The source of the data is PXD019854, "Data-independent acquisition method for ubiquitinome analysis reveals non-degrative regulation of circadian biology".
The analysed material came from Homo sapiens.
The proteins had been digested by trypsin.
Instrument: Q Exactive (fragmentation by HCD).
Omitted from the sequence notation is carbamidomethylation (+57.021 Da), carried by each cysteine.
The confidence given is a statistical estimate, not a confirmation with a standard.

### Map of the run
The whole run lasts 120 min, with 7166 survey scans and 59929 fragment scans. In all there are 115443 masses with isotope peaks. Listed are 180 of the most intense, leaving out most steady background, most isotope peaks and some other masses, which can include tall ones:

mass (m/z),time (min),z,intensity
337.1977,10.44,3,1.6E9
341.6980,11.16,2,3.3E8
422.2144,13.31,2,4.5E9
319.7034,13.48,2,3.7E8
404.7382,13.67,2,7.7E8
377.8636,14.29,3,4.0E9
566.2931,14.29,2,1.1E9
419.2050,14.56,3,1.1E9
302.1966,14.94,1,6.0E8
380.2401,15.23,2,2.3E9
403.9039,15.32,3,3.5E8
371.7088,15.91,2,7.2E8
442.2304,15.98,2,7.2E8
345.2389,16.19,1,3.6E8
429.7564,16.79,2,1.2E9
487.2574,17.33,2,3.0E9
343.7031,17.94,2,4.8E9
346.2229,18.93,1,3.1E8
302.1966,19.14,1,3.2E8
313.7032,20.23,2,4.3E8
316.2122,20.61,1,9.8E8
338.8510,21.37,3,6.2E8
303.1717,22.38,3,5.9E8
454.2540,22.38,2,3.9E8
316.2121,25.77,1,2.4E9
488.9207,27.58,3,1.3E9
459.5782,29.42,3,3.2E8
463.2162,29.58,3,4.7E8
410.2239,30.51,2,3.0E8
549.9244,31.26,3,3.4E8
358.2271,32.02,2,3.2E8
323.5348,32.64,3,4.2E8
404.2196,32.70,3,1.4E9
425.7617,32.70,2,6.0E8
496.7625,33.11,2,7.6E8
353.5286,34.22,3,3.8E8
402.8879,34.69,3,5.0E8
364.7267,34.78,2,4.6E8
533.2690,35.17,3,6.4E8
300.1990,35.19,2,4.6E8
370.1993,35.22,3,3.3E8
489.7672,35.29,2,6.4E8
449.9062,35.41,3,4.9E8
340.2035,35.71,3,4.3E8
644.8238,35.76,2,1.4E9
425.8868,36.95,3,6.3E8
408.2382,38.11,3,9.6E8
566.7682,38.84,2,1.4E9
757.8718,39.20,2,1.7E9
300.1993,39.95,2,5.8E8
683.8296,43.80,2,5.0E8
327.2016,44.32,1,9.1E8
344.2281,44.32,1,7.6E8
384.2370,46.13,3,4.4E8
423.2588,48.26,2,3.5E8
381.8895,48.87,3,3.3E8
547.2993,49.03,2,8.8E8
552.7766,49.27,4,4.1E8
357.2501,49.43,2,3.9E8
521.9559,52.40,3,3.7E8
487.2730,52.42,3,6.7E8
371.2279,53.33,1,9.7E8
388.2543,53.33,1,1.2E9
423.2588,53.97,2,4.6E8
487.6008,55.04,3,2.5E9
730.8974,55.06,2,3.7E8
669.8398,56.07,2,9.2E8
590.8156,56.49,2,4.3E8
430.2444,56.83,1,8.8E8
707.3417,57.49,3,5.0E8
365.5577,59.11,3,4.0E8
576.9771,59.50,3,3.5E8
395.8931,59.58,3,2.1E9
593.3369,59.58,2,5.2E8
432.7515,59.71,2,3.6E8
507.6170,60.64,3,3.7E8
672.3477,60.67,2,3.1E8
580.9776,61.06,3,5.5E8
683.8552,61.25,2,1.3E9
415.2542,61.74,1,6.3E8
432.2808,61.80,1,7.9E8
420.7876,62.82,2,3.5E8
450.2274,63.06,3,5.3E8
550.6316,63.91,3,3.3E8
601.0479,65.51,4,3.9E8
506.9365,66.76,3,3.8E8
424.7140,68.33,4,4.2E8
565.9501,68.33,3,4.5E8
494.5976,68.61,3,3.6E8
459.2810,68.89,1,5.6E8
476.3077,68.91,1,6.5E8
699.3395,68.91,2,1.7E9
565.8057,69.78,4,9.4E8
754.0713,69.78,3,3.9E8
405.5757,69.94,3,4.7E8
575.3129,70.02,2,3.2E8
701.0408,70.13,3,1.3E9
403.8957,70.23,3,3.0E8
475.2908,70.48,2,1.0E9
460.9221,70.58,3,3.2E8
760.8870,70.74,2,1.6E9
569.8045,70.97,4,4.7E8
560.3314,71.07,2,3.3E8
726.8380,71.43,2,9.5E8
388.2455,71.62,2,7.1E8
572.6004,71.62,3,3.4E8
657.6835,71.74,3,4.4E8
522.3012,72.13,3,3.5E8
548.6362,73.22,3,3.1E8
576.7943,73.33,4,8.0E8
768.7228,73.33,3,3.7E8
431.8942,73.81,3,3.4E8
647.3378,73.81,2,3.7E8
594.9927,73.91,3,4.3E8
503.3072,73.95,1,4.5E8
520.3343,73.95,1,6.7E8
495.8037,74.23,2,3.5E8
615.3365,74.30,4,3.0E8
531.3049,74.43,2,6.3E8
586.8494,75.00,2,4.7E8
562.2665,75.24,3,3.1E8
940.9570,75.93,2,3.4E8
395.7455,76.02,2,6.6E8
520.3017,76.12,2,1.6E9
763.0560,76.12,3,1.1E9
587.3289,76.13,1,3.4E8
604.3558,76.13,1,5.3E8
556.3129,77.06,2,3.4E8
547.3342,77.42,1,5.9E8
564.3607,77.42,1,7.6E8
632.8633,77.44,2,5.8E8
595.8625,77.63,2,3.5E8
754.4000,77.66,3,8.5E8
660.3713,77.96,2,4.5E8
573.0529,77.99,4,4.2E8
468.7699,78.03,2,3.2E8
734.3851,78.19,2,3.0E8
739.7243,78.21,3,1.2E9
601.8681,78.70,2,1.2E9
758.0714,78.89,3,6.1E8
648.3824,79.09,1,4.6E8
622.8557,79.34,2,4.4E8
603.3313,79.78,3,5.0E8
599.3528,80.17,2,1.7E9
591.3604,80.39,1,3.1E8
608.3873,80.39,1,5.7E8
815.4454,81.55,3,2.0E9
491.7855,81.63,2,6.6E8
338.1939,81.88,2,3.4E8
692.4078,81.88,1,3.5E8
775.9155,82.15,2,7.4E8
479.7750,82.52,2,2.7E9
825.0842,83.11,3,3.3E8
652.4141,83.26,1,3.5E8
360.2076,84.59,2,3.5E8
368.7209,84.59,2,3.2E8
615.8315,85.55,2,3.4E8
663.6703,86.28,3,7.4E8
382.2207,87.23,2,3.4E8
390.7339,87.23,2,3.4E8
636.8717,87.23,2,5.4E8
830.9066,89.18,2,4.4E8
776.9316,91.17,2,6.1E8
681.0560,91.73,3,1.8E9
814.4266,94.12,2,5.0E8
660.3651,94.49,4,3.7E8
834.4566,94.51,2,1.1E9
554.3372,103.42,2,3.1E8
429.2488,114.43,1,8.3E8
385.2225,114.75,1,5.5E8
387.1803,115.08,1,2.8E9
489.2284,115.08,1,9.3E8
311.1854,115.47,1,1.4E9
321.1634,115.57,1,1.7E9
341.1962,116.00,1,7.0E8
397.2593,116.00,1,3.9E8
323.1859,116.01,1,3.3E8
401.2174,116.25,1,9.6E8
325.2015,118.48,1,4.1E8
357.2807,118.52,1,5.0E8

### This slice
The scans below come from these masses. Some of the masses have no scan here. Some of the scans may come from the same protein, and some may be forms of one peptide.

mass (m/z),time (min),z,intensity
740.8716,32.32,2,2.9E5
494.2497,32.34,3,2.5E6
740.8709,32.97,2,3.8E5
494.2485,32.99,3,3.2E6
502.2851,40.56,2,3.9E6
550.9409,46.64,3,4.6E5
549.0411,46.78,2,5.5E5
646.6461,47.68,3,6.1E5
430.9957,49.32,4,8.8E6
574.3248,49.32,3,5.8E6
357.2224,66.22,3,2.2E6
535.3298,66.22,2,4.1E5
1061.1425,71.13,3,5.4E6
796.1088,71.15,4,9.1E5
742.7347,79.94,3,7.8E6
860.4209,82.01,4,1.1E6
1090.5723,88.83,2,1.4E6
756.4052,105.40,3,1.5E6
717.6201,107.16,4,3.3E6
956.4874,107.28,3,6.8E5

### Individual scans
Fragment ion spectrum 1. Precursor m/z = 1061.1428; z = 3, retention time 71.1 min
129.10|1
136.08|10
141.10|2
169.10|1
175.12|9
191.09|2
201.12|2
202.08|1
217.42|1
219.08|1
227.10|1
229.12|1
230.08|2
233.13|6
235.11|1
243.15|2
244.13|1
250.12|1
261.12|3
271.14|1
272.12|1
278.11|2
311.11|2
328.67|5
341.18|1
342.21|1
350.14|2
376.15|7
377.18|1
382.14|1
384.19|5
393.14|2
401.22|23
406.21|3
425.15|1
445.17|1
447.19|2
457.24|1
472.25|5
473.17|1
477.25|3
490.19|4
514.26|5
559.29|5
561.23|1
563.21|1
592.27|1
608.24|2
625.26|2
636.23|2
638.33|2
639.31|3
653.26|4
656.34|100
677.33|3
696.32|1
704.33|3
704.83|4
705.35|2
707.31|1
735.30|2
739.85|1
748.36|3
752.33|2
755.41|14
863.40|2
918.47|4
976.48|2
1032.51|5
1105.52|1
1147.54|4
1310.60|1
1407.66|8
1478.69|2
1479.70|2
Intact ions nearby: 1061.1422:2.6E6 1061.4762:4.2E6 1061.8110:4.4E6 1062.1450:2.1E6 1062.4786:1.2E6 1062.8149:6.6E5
Suggested sequence: GDVK(+114.04)YADIESSNYM(+15.99)APYDNYVPSAPER
P(correct): 99%
Could also be: none close
From: Platelet-derived growth factor receptor beta (PDGFRB, P09619)
Fragment ions: imm Y (136.08), int. AP-CO (141.10), int. AP (169.10), y1 (175.12), int. M(+15.99)A-CO (191.09), int. DI-CO (201.12), int. SN (202.08), int. M(+15.99)A (219.08), int. PE (227.10), int. DI (229.12), int. PY-CO (233.13), int. YA (235.11), a3 (244.13), int. NY-CO (250.12), int. PY (261.12), y5-H2O²⁺ (271.14), b3 (272.12), int. NY (278.11), int. YM(+15.99) (311.11), y6²⁺ (328.67), int. VK(+114.04) (342.21), int. YAD (350.14), int. PYD (376.15), int. NYV (377.18), int. YM(+15.99)A (382.14), y3-NH3 (384.19), int. YDN (393.14), y3 (401.22), int. K(+114.04)Y (406.21), int. NYM(+15.99) (425.15), int. APYD (447.19), int. DVK(+114.04) (457.24), y4 (472.25), int. K(+114.04)YA (477.25), int. PYDN (490.19), b4 (514.26), y5 (559.29), int. K(+114.04)YAD (592.27), y6-H2O (638.33), y6-NH3 (639.31), int. PYDNY (653.26), y6 (656.34), b5 (677.33), y12²⁺ (704.33), y12²⁺ isotope (704.83), y13²⁺ (739.85), b6 (748.36), int. PYDNYV (752.33), y7 (755.41), b7 (863.40), y8 (918.47), b8 (976.48), y9 (1032.51), b9 (1105.52), y10 (1147.54), y11 (1310.60), y12 (1407.66), y13 (1478.69), y13 isotope (1479.70)

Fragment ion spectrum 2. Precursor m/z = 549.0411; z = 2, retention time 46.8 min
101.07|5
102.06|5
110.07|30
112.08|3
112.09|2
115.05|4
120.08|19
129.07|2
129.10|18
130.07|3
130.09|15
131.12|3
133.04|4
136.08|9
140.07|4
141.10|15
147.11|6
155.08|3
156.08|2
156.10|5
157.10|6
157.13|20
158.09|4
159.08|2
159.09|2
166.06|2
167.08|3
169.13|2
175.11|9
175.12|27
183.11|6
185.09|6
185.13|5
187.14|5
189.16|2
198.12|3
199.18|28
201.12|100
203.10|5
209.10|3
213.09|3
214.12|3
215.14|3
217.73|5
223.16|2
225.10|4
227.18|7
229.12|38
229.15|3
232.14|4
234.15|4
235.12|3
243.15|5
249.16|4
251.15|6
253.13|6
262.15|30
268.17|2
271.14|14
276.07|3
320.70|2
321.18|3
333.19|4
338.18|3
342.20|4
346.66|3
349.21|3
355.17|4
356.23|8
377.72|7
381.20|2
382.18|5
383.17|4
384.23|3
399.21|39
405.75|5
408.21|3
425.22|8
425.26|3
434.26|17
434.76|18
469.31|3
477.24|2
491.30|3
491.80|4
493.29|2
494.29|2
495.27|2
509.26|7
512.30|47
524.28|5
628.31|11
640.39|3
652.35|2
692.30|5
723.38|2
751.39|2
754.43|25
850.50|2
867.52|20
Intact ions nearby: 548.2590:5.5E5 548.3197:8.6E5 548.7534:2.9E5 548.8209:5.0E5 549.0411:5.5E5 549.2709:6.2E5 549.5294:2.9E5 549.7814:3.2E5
Suggested sequence: no reliable match

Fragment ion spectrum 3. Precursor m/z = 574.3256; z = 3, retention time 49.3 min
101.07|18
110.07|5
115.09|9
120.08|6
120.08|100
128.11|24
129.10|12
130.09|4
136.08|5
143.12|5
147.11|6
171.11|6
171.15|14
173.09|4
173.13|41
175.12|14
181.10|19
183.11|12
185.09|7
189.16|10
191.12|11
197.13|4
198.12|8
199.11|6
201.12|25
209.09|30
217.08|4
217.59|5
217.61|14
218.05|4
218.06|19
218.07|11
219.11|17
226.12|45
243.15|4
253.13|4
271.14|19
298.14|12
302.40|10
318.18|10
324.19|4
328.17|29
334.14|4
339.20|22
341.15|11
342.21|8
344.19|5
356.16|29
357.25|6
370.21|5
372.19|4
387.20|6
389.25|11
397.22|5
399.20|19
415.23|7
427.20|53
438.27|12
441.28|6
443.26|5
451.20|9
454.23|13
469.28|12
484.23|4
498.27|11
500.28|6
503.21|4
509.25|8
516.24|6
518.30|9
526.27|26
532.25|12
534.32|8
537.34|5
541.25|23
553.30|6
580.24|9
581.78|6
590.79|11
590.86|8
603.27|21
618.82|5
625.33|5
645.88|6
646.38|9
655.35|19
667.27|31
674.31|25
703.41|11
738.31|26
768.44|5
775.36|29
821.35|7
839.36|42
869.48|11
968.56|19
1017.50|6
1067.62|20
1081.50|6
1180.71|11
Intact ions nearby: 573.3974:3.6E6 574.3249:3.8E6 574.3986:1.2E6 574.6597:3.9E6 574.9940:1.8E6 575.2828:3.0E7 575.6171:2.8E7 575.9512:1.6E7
Suggested sequence: VTDPQLVVTLHEK(+114.04)K
P(correct): 99%
Could also be: none close
From: Platelet-derived growth factor receptor beta (PDGFRB, P09619)
Fragment ions: imm Q (101.07), imm H (110.07), y1-H2O (129.10), y1-NH3 (130.09), y1 (147.11), a2 (173.13), b2-H2O (183.11), b2 (201.12), b3-H2O (298.14), int. PQL (339.20), int. DPQ (341.15), y2 (389.25), int. PQLV (438.27), int. DPQL (454.23), y11³⁺ (469.28), y3-H2O (500.28), int. HEK(+114.04) (509.25), y3 (518.30), y8²⁺ (534.32), int. PQLVV (537.34), y9²⁺ (590.86), y10-H2O²⁺ (645.88), y10-NH3²⁺ (646.38), y4 (655.35), y11²⁺ (703.41), y5 (768.44), y6 (869.48), y7 (968.56), y8 (1067.62), y9 (1180.71)

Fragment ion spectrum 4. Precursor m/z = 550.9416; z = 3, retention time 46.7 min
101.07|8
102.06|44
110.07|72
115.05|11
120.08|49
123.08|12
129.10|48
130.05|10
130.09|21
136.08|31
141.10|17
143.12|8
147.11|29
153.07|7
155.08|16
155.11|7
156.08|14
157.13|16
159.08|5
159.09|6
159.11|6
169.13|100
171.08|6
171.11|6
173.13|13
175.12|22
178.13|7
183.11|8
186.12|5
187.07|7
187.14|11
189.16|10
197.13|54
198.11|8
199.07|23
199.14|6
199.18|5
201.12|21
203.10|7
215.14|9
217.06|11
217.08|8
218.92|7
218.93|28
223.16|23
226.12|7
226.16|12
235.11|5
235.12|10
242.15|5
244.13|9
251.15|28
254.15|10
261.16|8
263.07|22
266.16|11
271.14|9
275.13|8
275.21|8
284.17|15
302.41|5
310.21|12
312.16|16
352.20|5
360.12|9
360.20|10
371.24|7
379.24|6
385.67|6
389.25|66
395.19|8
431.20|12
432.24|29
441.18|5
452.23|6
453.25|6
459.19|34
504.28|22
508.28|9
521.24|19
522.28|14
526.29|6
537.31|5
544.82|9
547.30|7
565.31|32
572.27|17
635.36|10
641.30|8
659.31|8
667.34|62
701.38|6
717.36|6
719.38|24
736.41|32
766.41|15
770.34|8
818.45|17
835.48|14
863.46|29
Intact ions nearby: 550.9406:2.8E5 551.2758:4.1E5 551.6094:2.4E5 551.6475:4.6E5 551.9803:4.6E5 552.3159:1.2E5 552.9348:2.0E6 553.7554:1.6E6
Suggested sequence: M(+15.99)DPVLSEPVYDK(+114.04)K
P(correct): 99%
Could also be: none close
From: Transcription factor RelB (RELB, Q01201)
Fragment ions: imm E (102.06), y1-H2O (129.10), y1-NH3 (130.09), imm Y (136.08), y1 (147.11), b2-CH4SO (199.07), y3-NH3²⁺ (244.13), b2 (263.07), int. PVL (310.21), int. DPV (312.16), b3 (360.12), int. PVY (360.20), y2-H2O (371.24), y2 (389.25), b4-CH4SO (395.19), a4 (431.20), y6²⁺ (432.24), b4-H2O (441.18), b4 (459.19), y3 (504.28), b5-CH4SO (508.28), int. YDK(+114.04) (521.24), b5 (572.27), b6-H2O (641.30), b6 (659.31), y4 (667.34), int. PVYDK(+114.04) (717.36), y5 (766.41), b7-H2O (770.34), y6 (863.46)
Probably mixed in: HLSVGAPGVVTITHHK/3 at m/z 551.65, with b2 (251.15), y2 (284.17), y4 (522.28), b6 (565.31), y5 (635.36), b8 (719.38), y6 (736.41), b9 (818.45), y7 (835.48)

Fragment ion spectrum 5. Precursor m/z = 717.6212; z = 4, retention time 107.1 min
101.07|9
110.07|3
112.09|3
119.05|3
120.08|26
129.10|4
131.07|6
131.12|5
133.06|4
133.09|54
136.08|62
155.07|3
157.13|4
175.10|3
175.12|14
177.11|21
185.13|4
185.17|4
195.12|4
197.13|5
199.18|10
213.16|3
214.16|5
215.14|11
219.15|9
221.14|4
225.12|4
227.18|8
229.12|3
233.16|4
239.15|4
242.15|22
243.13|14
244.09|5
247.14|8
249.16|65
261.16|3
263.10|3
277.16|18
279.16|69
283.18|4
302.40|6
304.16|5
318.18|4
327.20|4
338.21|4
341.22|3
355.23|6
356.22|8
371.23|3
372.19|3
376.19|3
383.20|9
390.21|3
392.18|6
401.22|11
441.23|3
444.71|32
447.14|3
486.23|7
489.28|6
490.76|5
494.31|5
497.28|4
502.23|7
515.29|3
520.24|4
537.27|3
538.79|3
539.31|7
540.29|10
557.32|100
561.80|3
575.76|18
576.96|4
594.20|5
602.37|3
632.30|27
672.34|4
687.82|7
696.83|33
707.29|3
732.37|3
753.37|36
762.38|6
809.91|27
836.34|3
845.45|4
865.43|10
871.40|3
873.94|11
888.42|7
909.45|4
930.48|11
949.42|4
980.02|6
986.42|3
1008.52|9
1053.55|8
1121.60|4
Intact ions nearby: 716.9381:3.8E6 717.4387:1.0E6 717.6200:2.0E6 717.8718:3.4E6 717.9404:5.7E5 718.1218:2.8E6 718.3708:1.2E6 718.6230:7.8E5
Suggested sequence: YIDQK(+114.04)FVLQLLELFDSEDPRER
P(correct): 99%
Could also be: none close
From: Serine/threonine-protein phosphatase 2A 56 kDa regulatory subunit epsilon isoform (PPP2R5E, Q16537) (or a close relative)
Fragment ions: imm Q (101.07), imm R-NH3 (112.09), imm F (120.08), imm Y (136.08), y1 (175.12), int. VL-CO (185.17), int. LL-CO (199.18), int. VL (213.16), int. LQ-CO (214.16), int. LE-CO (215.14), int. FV-CO (219.15), int. LE-H2O (225.12), int. LL (227.18), int. ID (229.12), int. LF-CO (233.16), int. LQ (242.15), int. LE (243.13), int. DQ (244.09), int. FV (247.14), a2 (249.16), int. LF (261.16), int. FD (263.10), b2 (277.16), y4²⁺ (279.16), y2 (304.16), int. LLE-H2O (338.21), int. VLQ (341.22), int. LQL (355.23), int. LLE (356.22), int. LFD (376.19), int. PRE (383.20), int. K(+114.04)F (390.21), b3 (392.18), y7²⁺ (444.71), int. DSED (447.14), int. DQK(+114.04) (486.23), int. K(+114.04)FV (489.28), y8²⁺ (502.23), b4 (520.24), y4-H2O (539.31), y4-NH3 (540.29), y4 (557.32), y9²⁺ (575.76), int. K(+114.04)FVL (602.37), y10²⁺ (632.30), y5 (672.34), y11-H2O²⁺ (687.82), y11²⁺ (696.83), y12²⁺ (753.37), b5 (762.38), y13²⁺ (809.91), y14-NH3²⁺ (865.43), y7-NH3 (871.40), y14²⁺ (873.94), y7 (888.42), b6 (909.45), y15²⁺ (930.48), y16²⁺ (980.02), y8-NH3 (986.42), b7 (1008.52), y17²⁺ (1053.55), b8 (1121.60)

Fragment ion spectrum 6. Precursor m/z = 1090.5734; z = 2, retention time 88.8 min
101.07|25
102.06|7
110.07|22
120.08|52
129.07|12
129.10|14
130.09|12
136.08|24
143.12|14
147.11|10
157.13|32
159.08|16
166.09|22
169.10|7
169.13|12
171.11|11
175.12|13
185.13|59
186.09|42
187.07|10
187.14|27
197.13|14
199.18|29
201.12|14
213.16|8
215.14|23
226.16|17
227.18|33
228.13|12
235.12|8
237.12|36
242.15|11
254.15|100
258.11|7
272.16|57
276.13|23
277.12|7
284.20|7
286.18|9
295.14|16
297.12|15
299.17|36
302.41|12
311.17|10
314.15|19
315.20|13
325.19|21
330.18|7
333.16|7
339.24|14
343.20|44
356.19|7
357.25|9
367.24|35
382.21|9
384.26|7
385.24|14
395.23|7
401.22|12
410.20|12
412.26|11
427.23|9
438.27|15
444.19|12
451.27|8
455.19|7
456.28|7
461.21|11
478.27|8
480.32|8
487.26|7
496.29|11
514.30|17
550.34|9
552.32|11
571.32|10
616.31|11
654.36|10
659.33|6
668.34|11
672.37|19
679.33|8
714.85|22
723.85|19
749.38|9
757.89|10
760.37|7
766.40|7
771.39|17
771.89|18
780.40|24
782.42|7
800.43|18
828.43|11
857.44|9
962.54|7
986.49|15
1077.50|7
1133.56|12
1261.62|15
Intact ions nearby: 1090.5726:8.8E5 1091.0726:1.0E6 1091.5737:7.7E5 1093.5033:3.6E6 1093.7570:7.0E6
Suggested sequence: LASK(+114.04)GTGAGEFQGQLLGTIAF
P(correct): 99%
Could also be: none close
From: Mitogen-activated protein kinase kinase kinase 1 (MAP3K1, Q13233)
Fragment ions: imm Q (101.07), imm E (102.06), imm F (120.08), a2 (157.13), y1 (166.09), b2 (185.13), int. GAG (186.09), y2 (237.12), b3-H2O (254.15), int. AGE (258.11), b3 (272.16), int. LLG (284.20), int. TIA (286.18), int. GQL (299.17), int. QGQ (314.15), int. FQG (333.16), int. GTIA (343.20), int. LLGT (385.24), int. ASK(+114.04) (401.22), int. GQLL (412.26), int. QGQL (427.23), int. FQGQ (461.21), b4-H2O (496.29), b4 (514.30), b5 (571.32), b6-H2O (654.36), b6 (672.37), b14-H2O²⁺ (714.85), b14²⁺ (723.85), b15-H2O²⁺ (771.39), b15-NH3²⁺ (771.89), b15²⁺ (780.40), b8-H2O (782.42), b8 (800.43), b16-NH3²⁺ (828.43), b9 (857.44), b10 (986.49), b11 (1133.56), b12 (1261.62)

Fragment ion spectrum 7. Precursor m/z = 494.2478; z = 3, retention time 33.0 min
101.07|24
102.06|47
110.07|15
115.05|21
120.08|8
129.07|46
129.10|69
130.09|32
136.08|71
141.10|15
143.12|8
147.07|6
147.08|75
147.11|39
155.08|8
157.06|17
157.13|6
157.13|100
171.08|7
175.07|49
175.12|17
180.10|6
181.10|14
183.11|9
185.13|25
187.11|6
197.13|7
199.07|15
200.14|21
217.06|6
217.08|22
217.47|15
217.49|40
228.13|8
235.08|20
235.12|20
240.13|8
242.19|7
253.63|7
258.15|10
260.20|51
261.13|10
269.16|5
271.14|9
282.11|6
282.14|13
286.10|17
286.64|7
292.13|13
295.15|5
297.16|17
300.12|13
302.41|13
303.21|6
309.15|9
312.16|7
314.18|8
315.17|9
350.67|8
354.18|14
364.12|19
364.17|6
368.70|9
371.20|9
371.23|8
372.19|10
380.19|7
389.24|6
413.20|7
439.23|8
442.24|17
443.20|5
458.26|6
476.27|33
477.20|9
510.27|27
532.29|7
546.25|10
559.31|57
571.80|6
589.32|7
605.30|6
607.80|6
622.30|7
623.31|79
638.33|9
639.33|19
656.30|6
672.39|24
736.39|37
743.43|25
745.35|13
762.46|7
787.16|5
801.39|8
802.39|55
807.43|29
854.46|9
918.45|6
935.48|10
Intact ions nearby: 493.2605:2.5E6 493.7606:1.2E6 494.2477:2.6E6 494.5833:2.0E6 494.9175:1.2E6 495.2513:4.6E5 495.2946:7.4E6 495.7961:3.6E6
Suggested sequence: SSEK(+114.04)QALM(+15.99)SELK
P(correct): 99%
Could also be: none close
From: Platelet-derived growth factor receptor beta (PDGFRB, P09619) (or a close relative)
Fragment ions: imm Q (101.07), imm E (102.06), y1-H2O (129.10), y1-NH3 (130.09), a2 (147.08), y1 (147.11), b2-H2O (157.06), b2 (175.07), y2-H2O (242.19), y2 (260.20), b3-H2O (286.10), y5²⁺ (312.16), int. M(+15.99)SE (364.12), b6-H2O²⁺ (364.17), y6²⁺ (368.70), y3-H2O (371.23), y3 (389.24), int. K(+114.04)QA (442.24), y4-H2O (458.26), y4 (476.27), int. LM(+15.99)SE (477.20), b4 (546.25), y5-CH4SO (559.31), y9²⁺ (589.32), y5-H2O (605.30), y5 (623.31), b5-H2O (656.30), y6-CH4SO (672.39), y6 (736.39), y7-CH4SO (743.43), b6 (745.35), y7 (807.43), y8-NH3 (918.45), y8 (935.48)

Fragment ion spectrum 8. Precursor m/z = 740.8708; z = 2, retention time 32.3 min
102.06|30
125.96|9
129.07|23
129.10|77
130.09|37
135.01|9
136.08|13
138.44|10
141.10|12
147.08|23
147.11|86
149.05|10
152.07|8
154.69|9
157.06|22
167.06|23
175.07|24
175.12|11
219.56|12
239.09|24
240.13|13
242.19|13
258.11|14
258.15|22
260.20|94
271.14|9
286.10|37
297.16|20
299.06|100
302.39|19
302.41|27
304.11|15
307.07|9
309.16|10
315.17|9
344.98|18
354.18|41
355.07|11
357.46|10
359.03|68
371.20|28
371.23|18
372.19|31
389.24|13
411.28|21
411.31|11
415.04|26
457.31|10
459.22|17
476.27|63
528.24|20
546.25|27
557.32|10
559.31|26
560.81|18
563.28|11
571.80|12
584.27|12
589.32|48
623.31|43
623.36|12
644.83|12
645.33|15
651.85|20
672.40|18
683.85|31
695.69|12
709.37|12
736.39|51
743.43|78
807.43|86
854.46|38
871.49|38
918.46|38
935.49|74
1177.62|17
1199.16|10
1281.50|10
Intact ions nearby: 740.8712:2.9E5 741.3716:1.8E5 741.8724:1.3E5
The same neutral mass as scan 7, in a different charge state. Shared peaks include that scan's y2, y3, y4, y5, y6, y7, y8 and y9²⁺.
Suggested sequence: SSEK(+114.04)QALM(+15.99)SELK
P(correct): 99%
Could also be: none close
From: Platelet-derived growth factor receptor beta (PDGFRB, P09619) (or a close relative)
Fragment ions: imm E (102.06), y1-H2O (129.10), y1-NH3 (130.09), a2 (147.08), y1 (147.11), b2-H2O (157.06), b2 (175.07), y2-H2O (242.19), y2 (260.20), b3-H2O (286.10), b3 (304.11), int. EK(+114.04)-H2O (354.18), int. K(+114.04)Q (371.20), y3-H2O (371.23), int. EK(+114.04) (372.19), y3 (389.24), int. SEK(+114.04) (459.22), y4 (476.27), b4-H2O (528.24), b4 (546.25), y9-CH4SO²⁺ (557.32), y5-CH4SO (559.31), y9²⁺ (589.32), y5 (623.31), y10-H2O²⁺ (644.83), y10-NH3²⁺ (645.33), y6-CH4SO (672.40), y6 (736.39), y7-CH4SO (743.43), y7 (807.43), y8-CH4SO (871.49), y8-NH3 (918.46), y8 (935.49), y9 (1177.62)

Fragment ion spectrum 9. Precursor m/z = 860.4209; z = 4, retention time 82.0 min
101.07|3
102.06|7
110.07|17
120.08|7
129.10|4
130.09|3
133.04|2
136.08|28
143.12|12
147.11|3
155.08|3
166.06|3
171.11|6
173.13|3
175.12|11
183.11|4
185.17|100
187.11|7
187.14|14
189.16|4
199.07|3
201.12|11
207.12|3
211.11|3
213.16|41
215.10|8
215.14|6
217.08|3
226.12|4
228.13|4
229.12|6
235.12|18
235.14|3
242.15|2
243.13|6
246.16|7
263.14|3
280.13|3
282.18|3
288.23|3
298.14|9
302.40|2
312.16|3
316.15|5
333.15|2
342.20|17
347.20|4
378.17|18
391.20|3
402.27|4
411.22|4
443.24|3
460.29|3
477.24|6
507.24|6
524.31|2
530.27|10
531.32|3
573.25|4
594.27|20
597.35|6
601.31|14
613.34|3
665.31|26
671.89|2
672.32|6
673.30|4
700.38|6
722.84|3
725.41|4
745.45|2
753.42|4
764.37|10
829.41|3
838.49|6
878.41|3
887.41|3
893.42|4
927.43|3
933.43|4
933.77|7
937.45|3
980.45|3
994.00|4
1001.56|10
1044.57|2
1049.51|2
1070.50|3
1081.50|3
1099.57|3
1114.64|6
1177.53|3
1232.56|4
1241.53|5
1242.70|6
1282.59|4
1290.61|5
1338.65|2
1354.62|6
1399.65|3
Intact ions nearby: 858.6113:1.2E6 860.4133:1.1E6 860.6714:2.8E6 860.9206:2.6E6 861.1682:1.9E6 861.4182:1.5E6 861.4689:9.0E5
Suggested sequence: VIEVSLPHTSYSIVCYHVLCTSEVASNM(+15.99)AR
P(correct): 99%
Could also be: none close
From: Glutamyl-tRNA(Gln) amidotransferase subunit A, mitochondrial (QRSL1, Q9H0R6)
Fragment ions: imm E (102.06), imm H (110.07), imm C(cam) (133.04), imm Y (136.08), int. VA-CO (143.12), int. VA (171.11), int. SL-CO (173.13), y1 (175.12), int. SL-H2O (183.11), a2 (185.17), int. VS (187.11), int. SE-H2O (199.07), int. SL (201.12), int. PH-CO (207.12), int. EV-H2O (211.11), b2 (213.16), int. IE-CO (215.14), int. SE (217.08), int. EV (229.12), int. PH (235.12), int. IE (243.13), y2 (246.16), int. EVS-H2O (298.14), int. EVS (316.15), b3 (342.20), y4-CH4SO (443.24), y4 (507.24), y5-CH4SO (530.27), y5 (594.27), y6-CH4SO (601.31), y6 (665.31), y7-CH4SO (700.38), y7 (764.37), y8-CH4SO (829.41), y8 (893.42), y24³⁺ (933.43), y24³⁺ isotope (933.77), y9 (980.45), y10 (1081.50), b19²⁺ (1099.57), y11-CH4SO (1177.53), y11 (1241.53), y22²⁺ (1282.59), y12-CH4SO (1290.61), y12 (1354.62), y24²⁺ (1399.65)
Probably mixed in: DVYVQLYLQHLTAR/2 at m/z 859.97, with b2 (215.10), y3 (347.20), b3 (378.17), y4 (460.29), b4 (477.24), y5 (597.35), y6 (725.41), y7 (838.49), y8 (1001.56), y9 (1114.64), y10 (1242.70)

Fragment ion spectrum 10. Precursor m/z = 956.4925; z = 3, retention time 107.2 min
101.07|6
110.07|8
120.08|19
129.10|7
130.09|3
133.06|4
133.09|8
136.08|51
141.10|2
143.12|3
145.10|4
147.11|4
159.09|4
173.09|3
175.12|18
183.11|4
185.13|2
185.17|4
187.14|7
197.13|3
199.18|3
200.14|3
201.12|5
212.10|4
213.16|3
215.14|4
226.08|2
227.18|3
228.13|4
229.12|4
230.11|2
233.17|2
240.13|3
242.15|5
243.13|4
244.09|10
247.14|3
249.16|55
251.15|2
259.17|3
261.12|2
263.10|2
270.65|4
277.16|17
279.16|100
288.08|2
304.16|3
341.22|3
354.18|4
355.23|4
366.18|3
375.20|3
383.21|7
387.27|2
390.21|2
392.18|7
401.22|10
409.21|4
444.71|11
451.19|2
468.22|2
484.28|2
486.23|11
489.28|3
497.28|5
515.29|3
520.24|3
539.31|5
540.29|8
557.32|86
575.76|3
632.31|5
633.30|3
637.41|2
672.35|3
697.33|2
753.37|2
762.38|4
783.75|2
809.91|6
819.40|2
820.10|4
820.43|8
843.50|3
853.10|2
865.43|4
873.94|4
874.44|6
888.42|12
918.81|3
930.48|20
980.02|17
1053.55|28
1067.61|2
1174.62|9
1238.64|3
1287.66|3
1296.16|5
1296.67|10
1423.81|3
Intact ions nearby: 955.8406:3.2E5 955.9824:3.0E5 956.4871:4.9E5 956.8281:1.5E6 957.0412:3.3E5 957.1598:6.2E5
The same neutral mass as scan 5, in a different charge state and at about the same time. Recurring here: that scan's y9²⁺, y10²⁺, y12²⁺, y13²⁺, y14²⁺, y15²⁺, y16²⁺ and y17²⁺.
Suggested sequence: YIDQK(+114.04)FVLQLLELFDSEDPRER
P(correct): 99%
Could also be: none close
From: Serine/threonine-protein phosphatase 2A 56 kDa regulatory subunit epsilon isoform (PPP2R5E, Q16537) (or a close relative)
Fragment ions: imm Q (101.07), imm F (120.08), imm Y (136.08), y1 (175.12), int. VL-CO (185.17), int. LL-CO (199.18), int. ID-CO (201.12), int. VL (213.16), int. LE-CO (215.14), int. LL (227.18), int. ID (229.12), int. LQ (242.15), int. LE (243.13), int. DQ (244.09), int. FV (247.14), a2 (249.16), int. FD (263.10), y4-NH3²⁺ (270.65), b2 (277.16), y4²⁺ (279.16), y2 (304.16), int. VLQ (341.22), int. LQL (355.23), int. PRE (383.21), int. K(+114.04)F (390.21), b3 (392.18), y7²⁺ (444.71), int. QLLE (484.28), int. DQK(+114.04) (486.23), int. K(+114.04)FV (489.28), b4 (520.24), y4-H2O (539.31), y4-NH3 (540.29), y4 (557.32), y9²⁺ (575.76), y10²⁺ (632.31), int. DQK(+114.04)F (633.30), y5 (672.35), y12²⁺ (753.37), b5 (762.38), y13²⁺ (809.91), y14-NH3²⁺ (865.43), y14²⁺ (873.94), y14²⁺ isotope (874.44), y7 (888.42), y15²⁺ (930.48), y16²⁺ (980.02), y17²⁺ (1053.55), y18²⁺ (1174.62), y19²⁺ (1238.64), y20-NH3²⁺ (1287.66), y20²⁺ (1296.16), y20²⁺ isotope (1296.67)

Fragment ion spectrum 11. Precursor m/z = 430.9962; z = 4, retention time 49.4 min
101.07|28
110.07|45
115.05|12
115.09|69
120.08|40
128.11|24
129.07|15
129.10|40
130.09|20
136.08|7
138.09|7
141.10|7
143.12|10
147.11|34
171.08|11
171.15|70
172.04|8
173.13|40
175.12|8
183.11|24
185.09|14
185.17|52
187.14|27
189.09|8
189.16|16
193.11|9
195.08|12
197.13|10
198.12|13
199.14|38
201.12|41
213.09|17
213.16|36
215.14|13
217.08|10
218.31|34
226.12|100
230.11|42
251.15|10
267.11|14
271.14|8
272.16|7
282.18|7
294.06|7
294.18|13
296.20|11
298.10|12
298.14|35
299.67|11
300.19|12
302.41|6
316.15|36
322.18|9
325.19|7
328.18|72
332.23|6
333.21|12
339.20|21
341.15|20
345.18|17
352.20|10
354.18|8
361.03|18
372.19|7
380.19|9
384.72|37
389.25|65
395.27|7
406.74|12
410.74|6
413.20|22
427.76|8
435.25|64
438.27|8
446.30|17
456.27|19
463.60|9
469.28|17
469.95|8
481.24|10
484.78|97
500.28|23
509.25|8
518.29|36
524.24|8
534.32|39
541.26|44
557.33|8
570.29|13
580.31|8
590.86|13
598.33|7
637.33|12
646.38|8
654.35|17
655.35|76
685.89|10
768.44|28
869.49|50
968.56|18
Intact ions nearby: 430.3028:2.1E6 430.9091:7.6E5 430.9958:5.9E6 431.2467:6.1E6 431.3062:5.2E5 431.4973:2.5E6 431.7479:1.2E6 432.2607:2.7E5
Same neutral mass as scan 3, at another charge and at about the same time. Shared peaks include that scan's y3, y4, y5, y6, y7, y8²⁺, y9²⁺ and y11³⁺.
Suggested sequence: VTDPQLVVTLHEK(+114.04)K
P(correct): 99%
Could also be: none close
From: Platelet-derived growth factor receptor beta (PDGFRB, P09619)
Fragment ions: imm Q (101.07), imm H (110.07), y1-H2O (129.10), y1-NH3 (130.09), y1 (147.11), int. VV-CO (171.15), a2 (173.13), b2-H2O (183.11), int. DP-CO (185.09), int. LV-CO (185.17), int. TL-CO (187.14), int. TD-CO (189.09), int. TL-H2O (197.13), int. PQ-CO (198.12), int. VV (199.14), b2 (201.12), int. DP (213.09), int. LV (213.16), int. TL (215.14), int. TD (217.08), int. PQ (226.12), int. LH (251.15), int. HE (267.11), int. VVT-H2O (282.18), b3-H2O (298.14), int. VVT (300.19), b3 (316.15), y4²⁺ (328.18), int. PQL (339.20), int. DPQ (341.15), int. TLH (352.20), int. EK(+114.04)-H2O (354.18), int. EK(+114.04) (372.19), int. LHE (380.19), y5²⁺ (384.72), y2 (389.25), b4 (413.20), y6²⁺ (435.25), int. PQLV (438.27), y11³⁺ (469.28), int. TLHE (481.24), y7²⁺ (484.78), y3-H2O (500.28), int. HEK(+114.04) (509.25), y3 (518.29), b5-NH3 (524.24), y8²⁺ (534.32), b5 (541.26), y9²⁺ (590.86), b6-NH3 (637.33), y10-NH3²⁺ (646.38), b6 (654.35), y4 (655.35), y5 (768.44), y6 (869.49), y7 (968.56)

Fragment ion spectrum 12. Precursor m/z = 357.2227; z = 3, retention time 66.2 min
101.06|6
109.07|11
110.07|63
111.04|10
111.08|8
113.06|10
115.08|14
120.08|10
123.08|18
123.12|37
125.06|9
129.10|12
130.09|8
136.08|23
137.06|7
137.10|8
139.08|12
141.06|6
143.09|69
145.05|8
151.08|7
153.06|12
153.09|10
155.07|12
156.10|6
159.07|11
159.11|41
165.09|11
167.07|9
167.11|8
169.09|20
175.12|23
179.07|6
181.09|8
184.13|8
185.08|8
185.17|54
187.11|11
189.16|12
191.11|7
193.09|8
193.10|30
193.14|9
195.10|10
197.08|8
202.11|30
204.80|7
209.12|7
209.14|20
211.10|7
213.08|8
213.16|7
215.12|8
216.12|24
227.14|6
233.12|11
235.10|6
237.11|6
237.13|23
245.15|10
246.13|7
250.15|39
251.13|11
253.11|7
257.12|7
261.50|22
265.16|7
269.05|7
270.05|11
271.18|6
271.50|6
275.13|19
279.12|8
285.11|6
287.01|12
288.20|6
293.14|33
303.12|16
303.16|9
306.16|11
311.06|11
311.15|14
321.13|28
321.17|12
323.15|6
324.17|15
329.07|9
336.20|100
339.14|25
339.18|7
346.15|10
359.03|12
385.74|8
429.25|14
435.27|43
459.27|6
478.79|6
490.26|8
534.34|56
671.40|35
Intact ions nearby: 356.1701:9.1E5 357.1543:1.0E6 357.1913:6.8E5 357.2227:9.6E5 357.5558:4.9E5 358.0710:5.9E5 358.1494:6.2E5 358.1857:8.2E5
Suggested sequence: LVSVHVFIR
P(correct): 99%
Could also be: none close
From: 2-phosphoxylose phosphatase 1 (PXYLP1, Q8TE99)
Fragment ions: imm H (110.07), imm F (120.08), y1 (175.12), a2 (185.17), b2 (213.16), y2-NH3 (271.18), y2 (288.20), int. SVH-H2O (306.16), int. SVH (324.17), y5²⁺ (336.20), y6²⁺ (385.74), y7²⁺ (429.25), y3 (435.27), y8²⁺ (478.79), y4 (534.34), y5 (671.40)

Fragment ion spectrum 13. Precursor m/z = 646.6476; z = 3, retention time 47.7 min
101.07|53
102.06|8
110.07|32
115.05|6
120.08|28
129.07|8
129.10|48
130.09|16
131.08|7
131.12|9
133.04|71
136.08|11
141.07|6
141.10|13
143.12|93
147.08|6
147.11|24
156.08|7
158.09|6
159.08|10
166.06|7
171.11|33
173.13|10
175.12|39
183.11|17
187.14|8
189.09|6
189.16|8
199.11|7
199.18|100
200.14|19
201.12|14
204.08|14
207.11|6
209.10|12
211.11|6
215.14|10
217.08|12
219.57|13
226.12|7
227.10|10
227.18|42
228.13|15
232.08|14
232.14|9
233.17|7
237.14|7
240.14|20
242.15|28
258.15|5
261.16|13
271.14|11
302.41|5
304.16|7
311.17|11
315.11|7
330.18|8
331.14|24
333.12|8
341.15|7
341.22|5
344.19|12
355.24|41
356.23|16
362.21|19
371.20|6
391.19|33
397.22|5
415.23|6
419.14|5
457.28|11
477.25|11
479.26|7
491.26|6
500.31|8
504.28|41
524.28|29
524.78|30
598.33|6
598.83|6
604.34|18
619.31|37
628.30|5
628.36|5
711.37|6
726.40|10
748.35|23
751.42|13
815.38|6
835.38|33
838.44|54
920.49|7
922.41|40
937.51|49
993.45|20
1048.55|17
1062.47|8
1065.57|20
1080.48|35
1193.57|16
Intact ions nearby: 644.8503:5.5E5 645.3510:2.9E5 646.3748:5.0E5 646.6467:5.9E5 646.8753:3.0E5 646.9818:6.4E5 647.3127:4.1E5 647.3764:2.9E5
Suggested sequence: GLCATK(+114.04)LSASSEDISER
P(correct): 99%
Could also be: none close
From: Mitogen-activated protein kinase kinase kinase 1 (MAP3K1, Q13233)
Fragment ions: imm E (102.06), imm C(cam) (133.04), a2 (143.12), y1-NH3 (158.09), b2 (171.11), y1 (175.12), y2 (304.16), int. CAT-H2O (315.11), b3 (331.14), int. CAT (333.12), y3 (391.19), int. ATK(+114.04)-H2O (397.22), int. ATK(+114.04) (415.23), int. SSED (419.14), int. TK(+114.04)L (457.28), y4 (504.28), y5 (619.31), y6 (748.35), y7 (835.38), y8 (922.41), y9 (993.45), y10-H2O (1062.47), y10 (1080.48), y11 (1193.57)

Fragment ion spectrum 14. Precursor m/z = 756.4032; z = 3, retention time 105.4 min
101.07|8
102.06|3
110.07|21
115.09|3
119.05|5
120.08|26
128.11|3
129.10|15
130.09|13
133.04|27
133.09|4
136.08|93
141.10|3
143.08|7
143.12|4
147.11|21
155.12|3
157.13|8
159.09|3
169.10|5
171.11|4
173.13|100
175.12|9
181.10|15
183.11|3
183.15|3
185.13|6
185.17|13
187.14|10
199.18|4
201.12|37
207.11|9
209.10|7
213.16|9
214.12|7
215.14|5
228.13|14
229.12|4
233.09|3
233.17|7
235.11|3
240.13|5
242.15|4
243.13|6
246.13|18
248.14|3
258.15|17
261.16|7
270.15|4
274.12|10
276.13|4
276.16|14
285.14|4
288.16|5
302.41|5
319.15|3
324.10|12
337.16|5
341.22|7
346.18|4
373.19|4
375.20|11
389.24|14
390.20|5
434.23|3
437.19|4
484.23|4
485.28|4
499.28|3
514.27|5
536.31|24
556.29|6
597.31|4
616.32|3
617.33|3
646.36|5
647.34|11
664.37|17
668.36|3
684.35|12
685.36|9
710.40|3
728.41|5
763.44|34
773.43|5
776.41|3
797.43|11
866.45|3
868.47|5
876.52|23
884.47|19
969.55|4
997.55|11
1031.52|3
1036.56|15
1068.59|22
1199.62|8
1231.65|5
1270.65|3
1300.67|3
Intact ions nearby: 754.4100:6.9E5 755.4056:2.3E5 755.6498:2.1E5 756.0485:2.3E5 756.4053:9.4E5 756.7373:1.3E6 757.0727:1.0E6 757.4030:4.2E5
Suggested sequence: SLSLFHAQLAYCIVQFLEK
P(correct): 99%
Could also be: none close
From: Serine/threonine-protein phosphatase 2A 56 kDa regulatory subunit epsilon isoform (PPP2R5E, Q16537)
Fragment ions: imm Q (101.07), imm E (102.06), imm H (110.07), imm F (120.08), y1-H2O (129.10), y1-NH3 (130.09), imm C(cam) (133.04), imm Y (136.08), y1 (147.11), int. LA-CO (157.13), a2 (173.13), b2-H2O (183.11), int. LA (185.13), int. IV-CO (185.17), b2 (201.12), int. AY-CO (207.11), int. HA (209.10), int. IV (213.16), int. LE-CO (215.14), int. VQ (228.13), int. LF-CO (233.17), int. AY (235.11), int. QL (242.15), int. LE (243.13), int. CI-CO (246.13), int. QF-CO (248.14), y2-H2O (258.15), int. LF (261.16), b3-H2O (270.15), int. CI (274.12), int. QF (276.13), y2 (276.16), int. FH (285.14), b3 (288.16), int. YC (324.10), int. HAQ (337.16), int. IVQ (341.22), int. CIV (373.19), int. VQF (375.20), y3 (389.24), int. FLE (390.20), int. YCI (437.19), int. FHAQ (484.23), b9²⁺ (499.28), y4 (536.31), y5-H2O (646.36), y5-NH3 (647.34), y5 (664.37), b6 (685.36), y6 (763.44), b15²⁺ (866.45), y7 (876.52), b8 (884.47), a9 (969.55), b9 (997.55), y8 (1036.56), b10 (1068.59), y9 (1199.62), b11 (1231.65), y10 (1270.65)

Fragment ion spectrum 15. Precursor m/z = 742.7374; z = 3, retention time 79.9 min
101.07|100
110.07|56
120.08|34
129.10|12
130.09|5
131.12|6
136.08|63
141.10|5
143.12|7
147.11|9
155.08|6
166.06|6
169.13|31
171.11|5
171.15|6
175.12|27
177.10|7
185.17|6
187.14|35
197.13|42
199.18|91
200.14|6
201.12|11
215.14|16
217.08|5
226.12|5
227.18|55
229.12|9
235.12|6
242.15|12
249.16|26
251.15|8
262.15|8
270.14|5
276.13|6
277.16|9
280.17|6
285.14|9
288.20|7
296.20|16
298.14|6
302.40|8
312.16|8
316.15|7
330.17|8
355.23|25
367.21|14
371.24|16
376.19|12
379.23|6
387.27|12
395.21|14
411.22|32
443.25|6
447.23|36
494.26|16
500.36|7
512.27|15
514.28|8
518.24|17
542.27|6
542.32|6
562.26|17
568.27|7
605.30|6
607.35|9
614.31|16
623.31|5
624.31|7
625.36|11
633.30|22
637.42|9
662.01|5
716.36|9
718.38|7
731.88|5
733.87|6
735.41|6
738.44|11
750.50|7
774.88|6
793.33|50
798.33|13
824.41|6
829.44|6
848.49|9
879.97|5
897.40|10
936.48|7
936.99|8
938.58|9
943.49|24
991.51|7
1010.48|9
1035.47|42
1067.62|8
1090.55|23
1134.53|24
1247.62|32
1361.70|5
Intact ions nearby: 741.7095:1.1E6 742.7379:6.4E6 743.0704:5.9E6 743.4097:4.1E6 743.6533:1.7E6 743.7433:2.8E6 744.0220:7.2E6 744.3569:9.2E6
Suggested sequence: LLQPVVDTILVK(+114.04)CADANSR
P(correct): 99%
Could also be: none close
From: Mitogen-activated protein kinase kinase kinase 1 (MAP3K1, Q13233)
Fragment ions: imm Q (101.07), y1 (175.12), a2 (199.18), b2 (227.18), y2 (262.15), int. PVV (296.20), int. VDT-H2O (298.14), int. DTI-H2O (312.16), int. VDT (316.15), int. DTI (330.17), b3 (355.23), y3 (376.19), int. PVVD (411.22), int. DTIL (443.25), y4 (447.23), int. PVVDT (512.27), y8²⁺ (518.24), y5 (562.26), y10²⁺ (624.31), int. PVVDTI (625.36), y6 (633.30), y7 (793.33), b8-H2O (848.49), y16²⁺ (936.48), y16²⁺ isotope (936.99), y17-H2O²⁺ (991.51), y8 (1035.47), y9 (1134.53), y10 (1247.62)

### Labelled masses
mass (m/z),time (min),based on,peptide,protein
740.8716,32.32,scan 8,SSEK(+114.04)QALM(+15.99)SELK,PDGFRB (or a close relative)
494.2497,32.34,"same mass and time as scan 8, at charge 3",SSEK(+114.04)QALM(+15.99)SELK,PDGFRB (or a close relative)
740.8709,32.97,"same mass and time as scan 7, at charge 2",SSEK(+114.04)QALM(+15.99)SELK,PDGFRB (or a close relative)
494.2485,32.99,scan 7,SSEK(+114.04)QALM(+15.99)SELK,PDGFRB (or a close relative)
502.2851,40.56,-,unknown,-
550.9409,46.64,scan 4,M(+15.99)DPVLSEPVYDK(+114.04)K,RELB
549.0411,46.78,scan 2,unknown,-
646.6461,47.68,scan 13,GLCATK(+114.04)LSASSEDISER,MAP3K1
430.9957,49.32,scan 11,VTDPQLVVTLHEK(+114.04)K,PDGFRB
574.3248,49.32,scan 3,VTDPQLVVTLHEK(+114.04)K,PDGFRB
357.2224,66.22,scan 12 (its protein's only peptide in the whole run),LVSVHVFIR,PXYLP1 (rests on one peptide)
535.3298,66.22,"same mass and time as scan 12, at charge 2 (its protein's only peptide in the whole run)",LVSVHVFIR,PXYLP1 (rests on one peptide)
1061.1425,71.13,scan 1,GDVK(+114.04)YADIESSNYM(+15.99)APYDNYVPSAPER,PDGFRB
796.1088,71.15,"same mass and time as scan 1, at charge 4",GDVK(+114.04)YADIESSNYM(+15.99)APYDNYVPSAPER,PDGFRB
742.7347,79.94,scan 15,LLQPVVDTILVK(+114.04)CADANSR,MAP3K1
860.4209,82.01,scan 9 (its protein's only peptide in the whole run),VIEVSLPHTSYSIVCYHVLCTSEVASNM(+15.99)AR,QRSL1 (rests on one peptide)
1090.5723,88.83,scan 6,LASK(+114.04)GTGAGEFQGQLLGTIAF,MAP3K1
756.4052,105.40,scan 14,SLSLFHAQLAYCIVQFLEK,PPP2R5E
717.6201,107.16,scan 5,YIDQK(+114.04)FVLQLLELFDSEDPRER,PPP2R5E (or a close relative)
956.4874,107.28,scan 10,YIDQK(+114.04)FVLQLLELFDSEDPRER,PPP2R5E (or a close relative)

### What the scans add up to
- Scans 1, 3, 7, 8 and 11: 3 peptides of Platelet-derived growth factor receptor beta (PDGFRB, P09619). These scans cover residues 151-164, 642-653 and 759-785 of its 1106 residues. 1 of the peptides could also come from a close relative.
- Scans 5, 10 and 14: 2 peptides of Serine/threonine-protein phosphatase 2A 56 kDa regulatory subunit epsilon isoform (PPP2R5E, Q16537). These scans cover residues 175-196 and 276-294 of its 467 residues. 1 of the peptides could also come from a close relative.
- Scans 6, 13 and 15: 3 peptides of Mitogen-activated protein kinase kinase kinase 1 (MAP3K1, Q13233). These scans cover residues 679-697, 914-930 and 1395-1415 of its 1512 residues.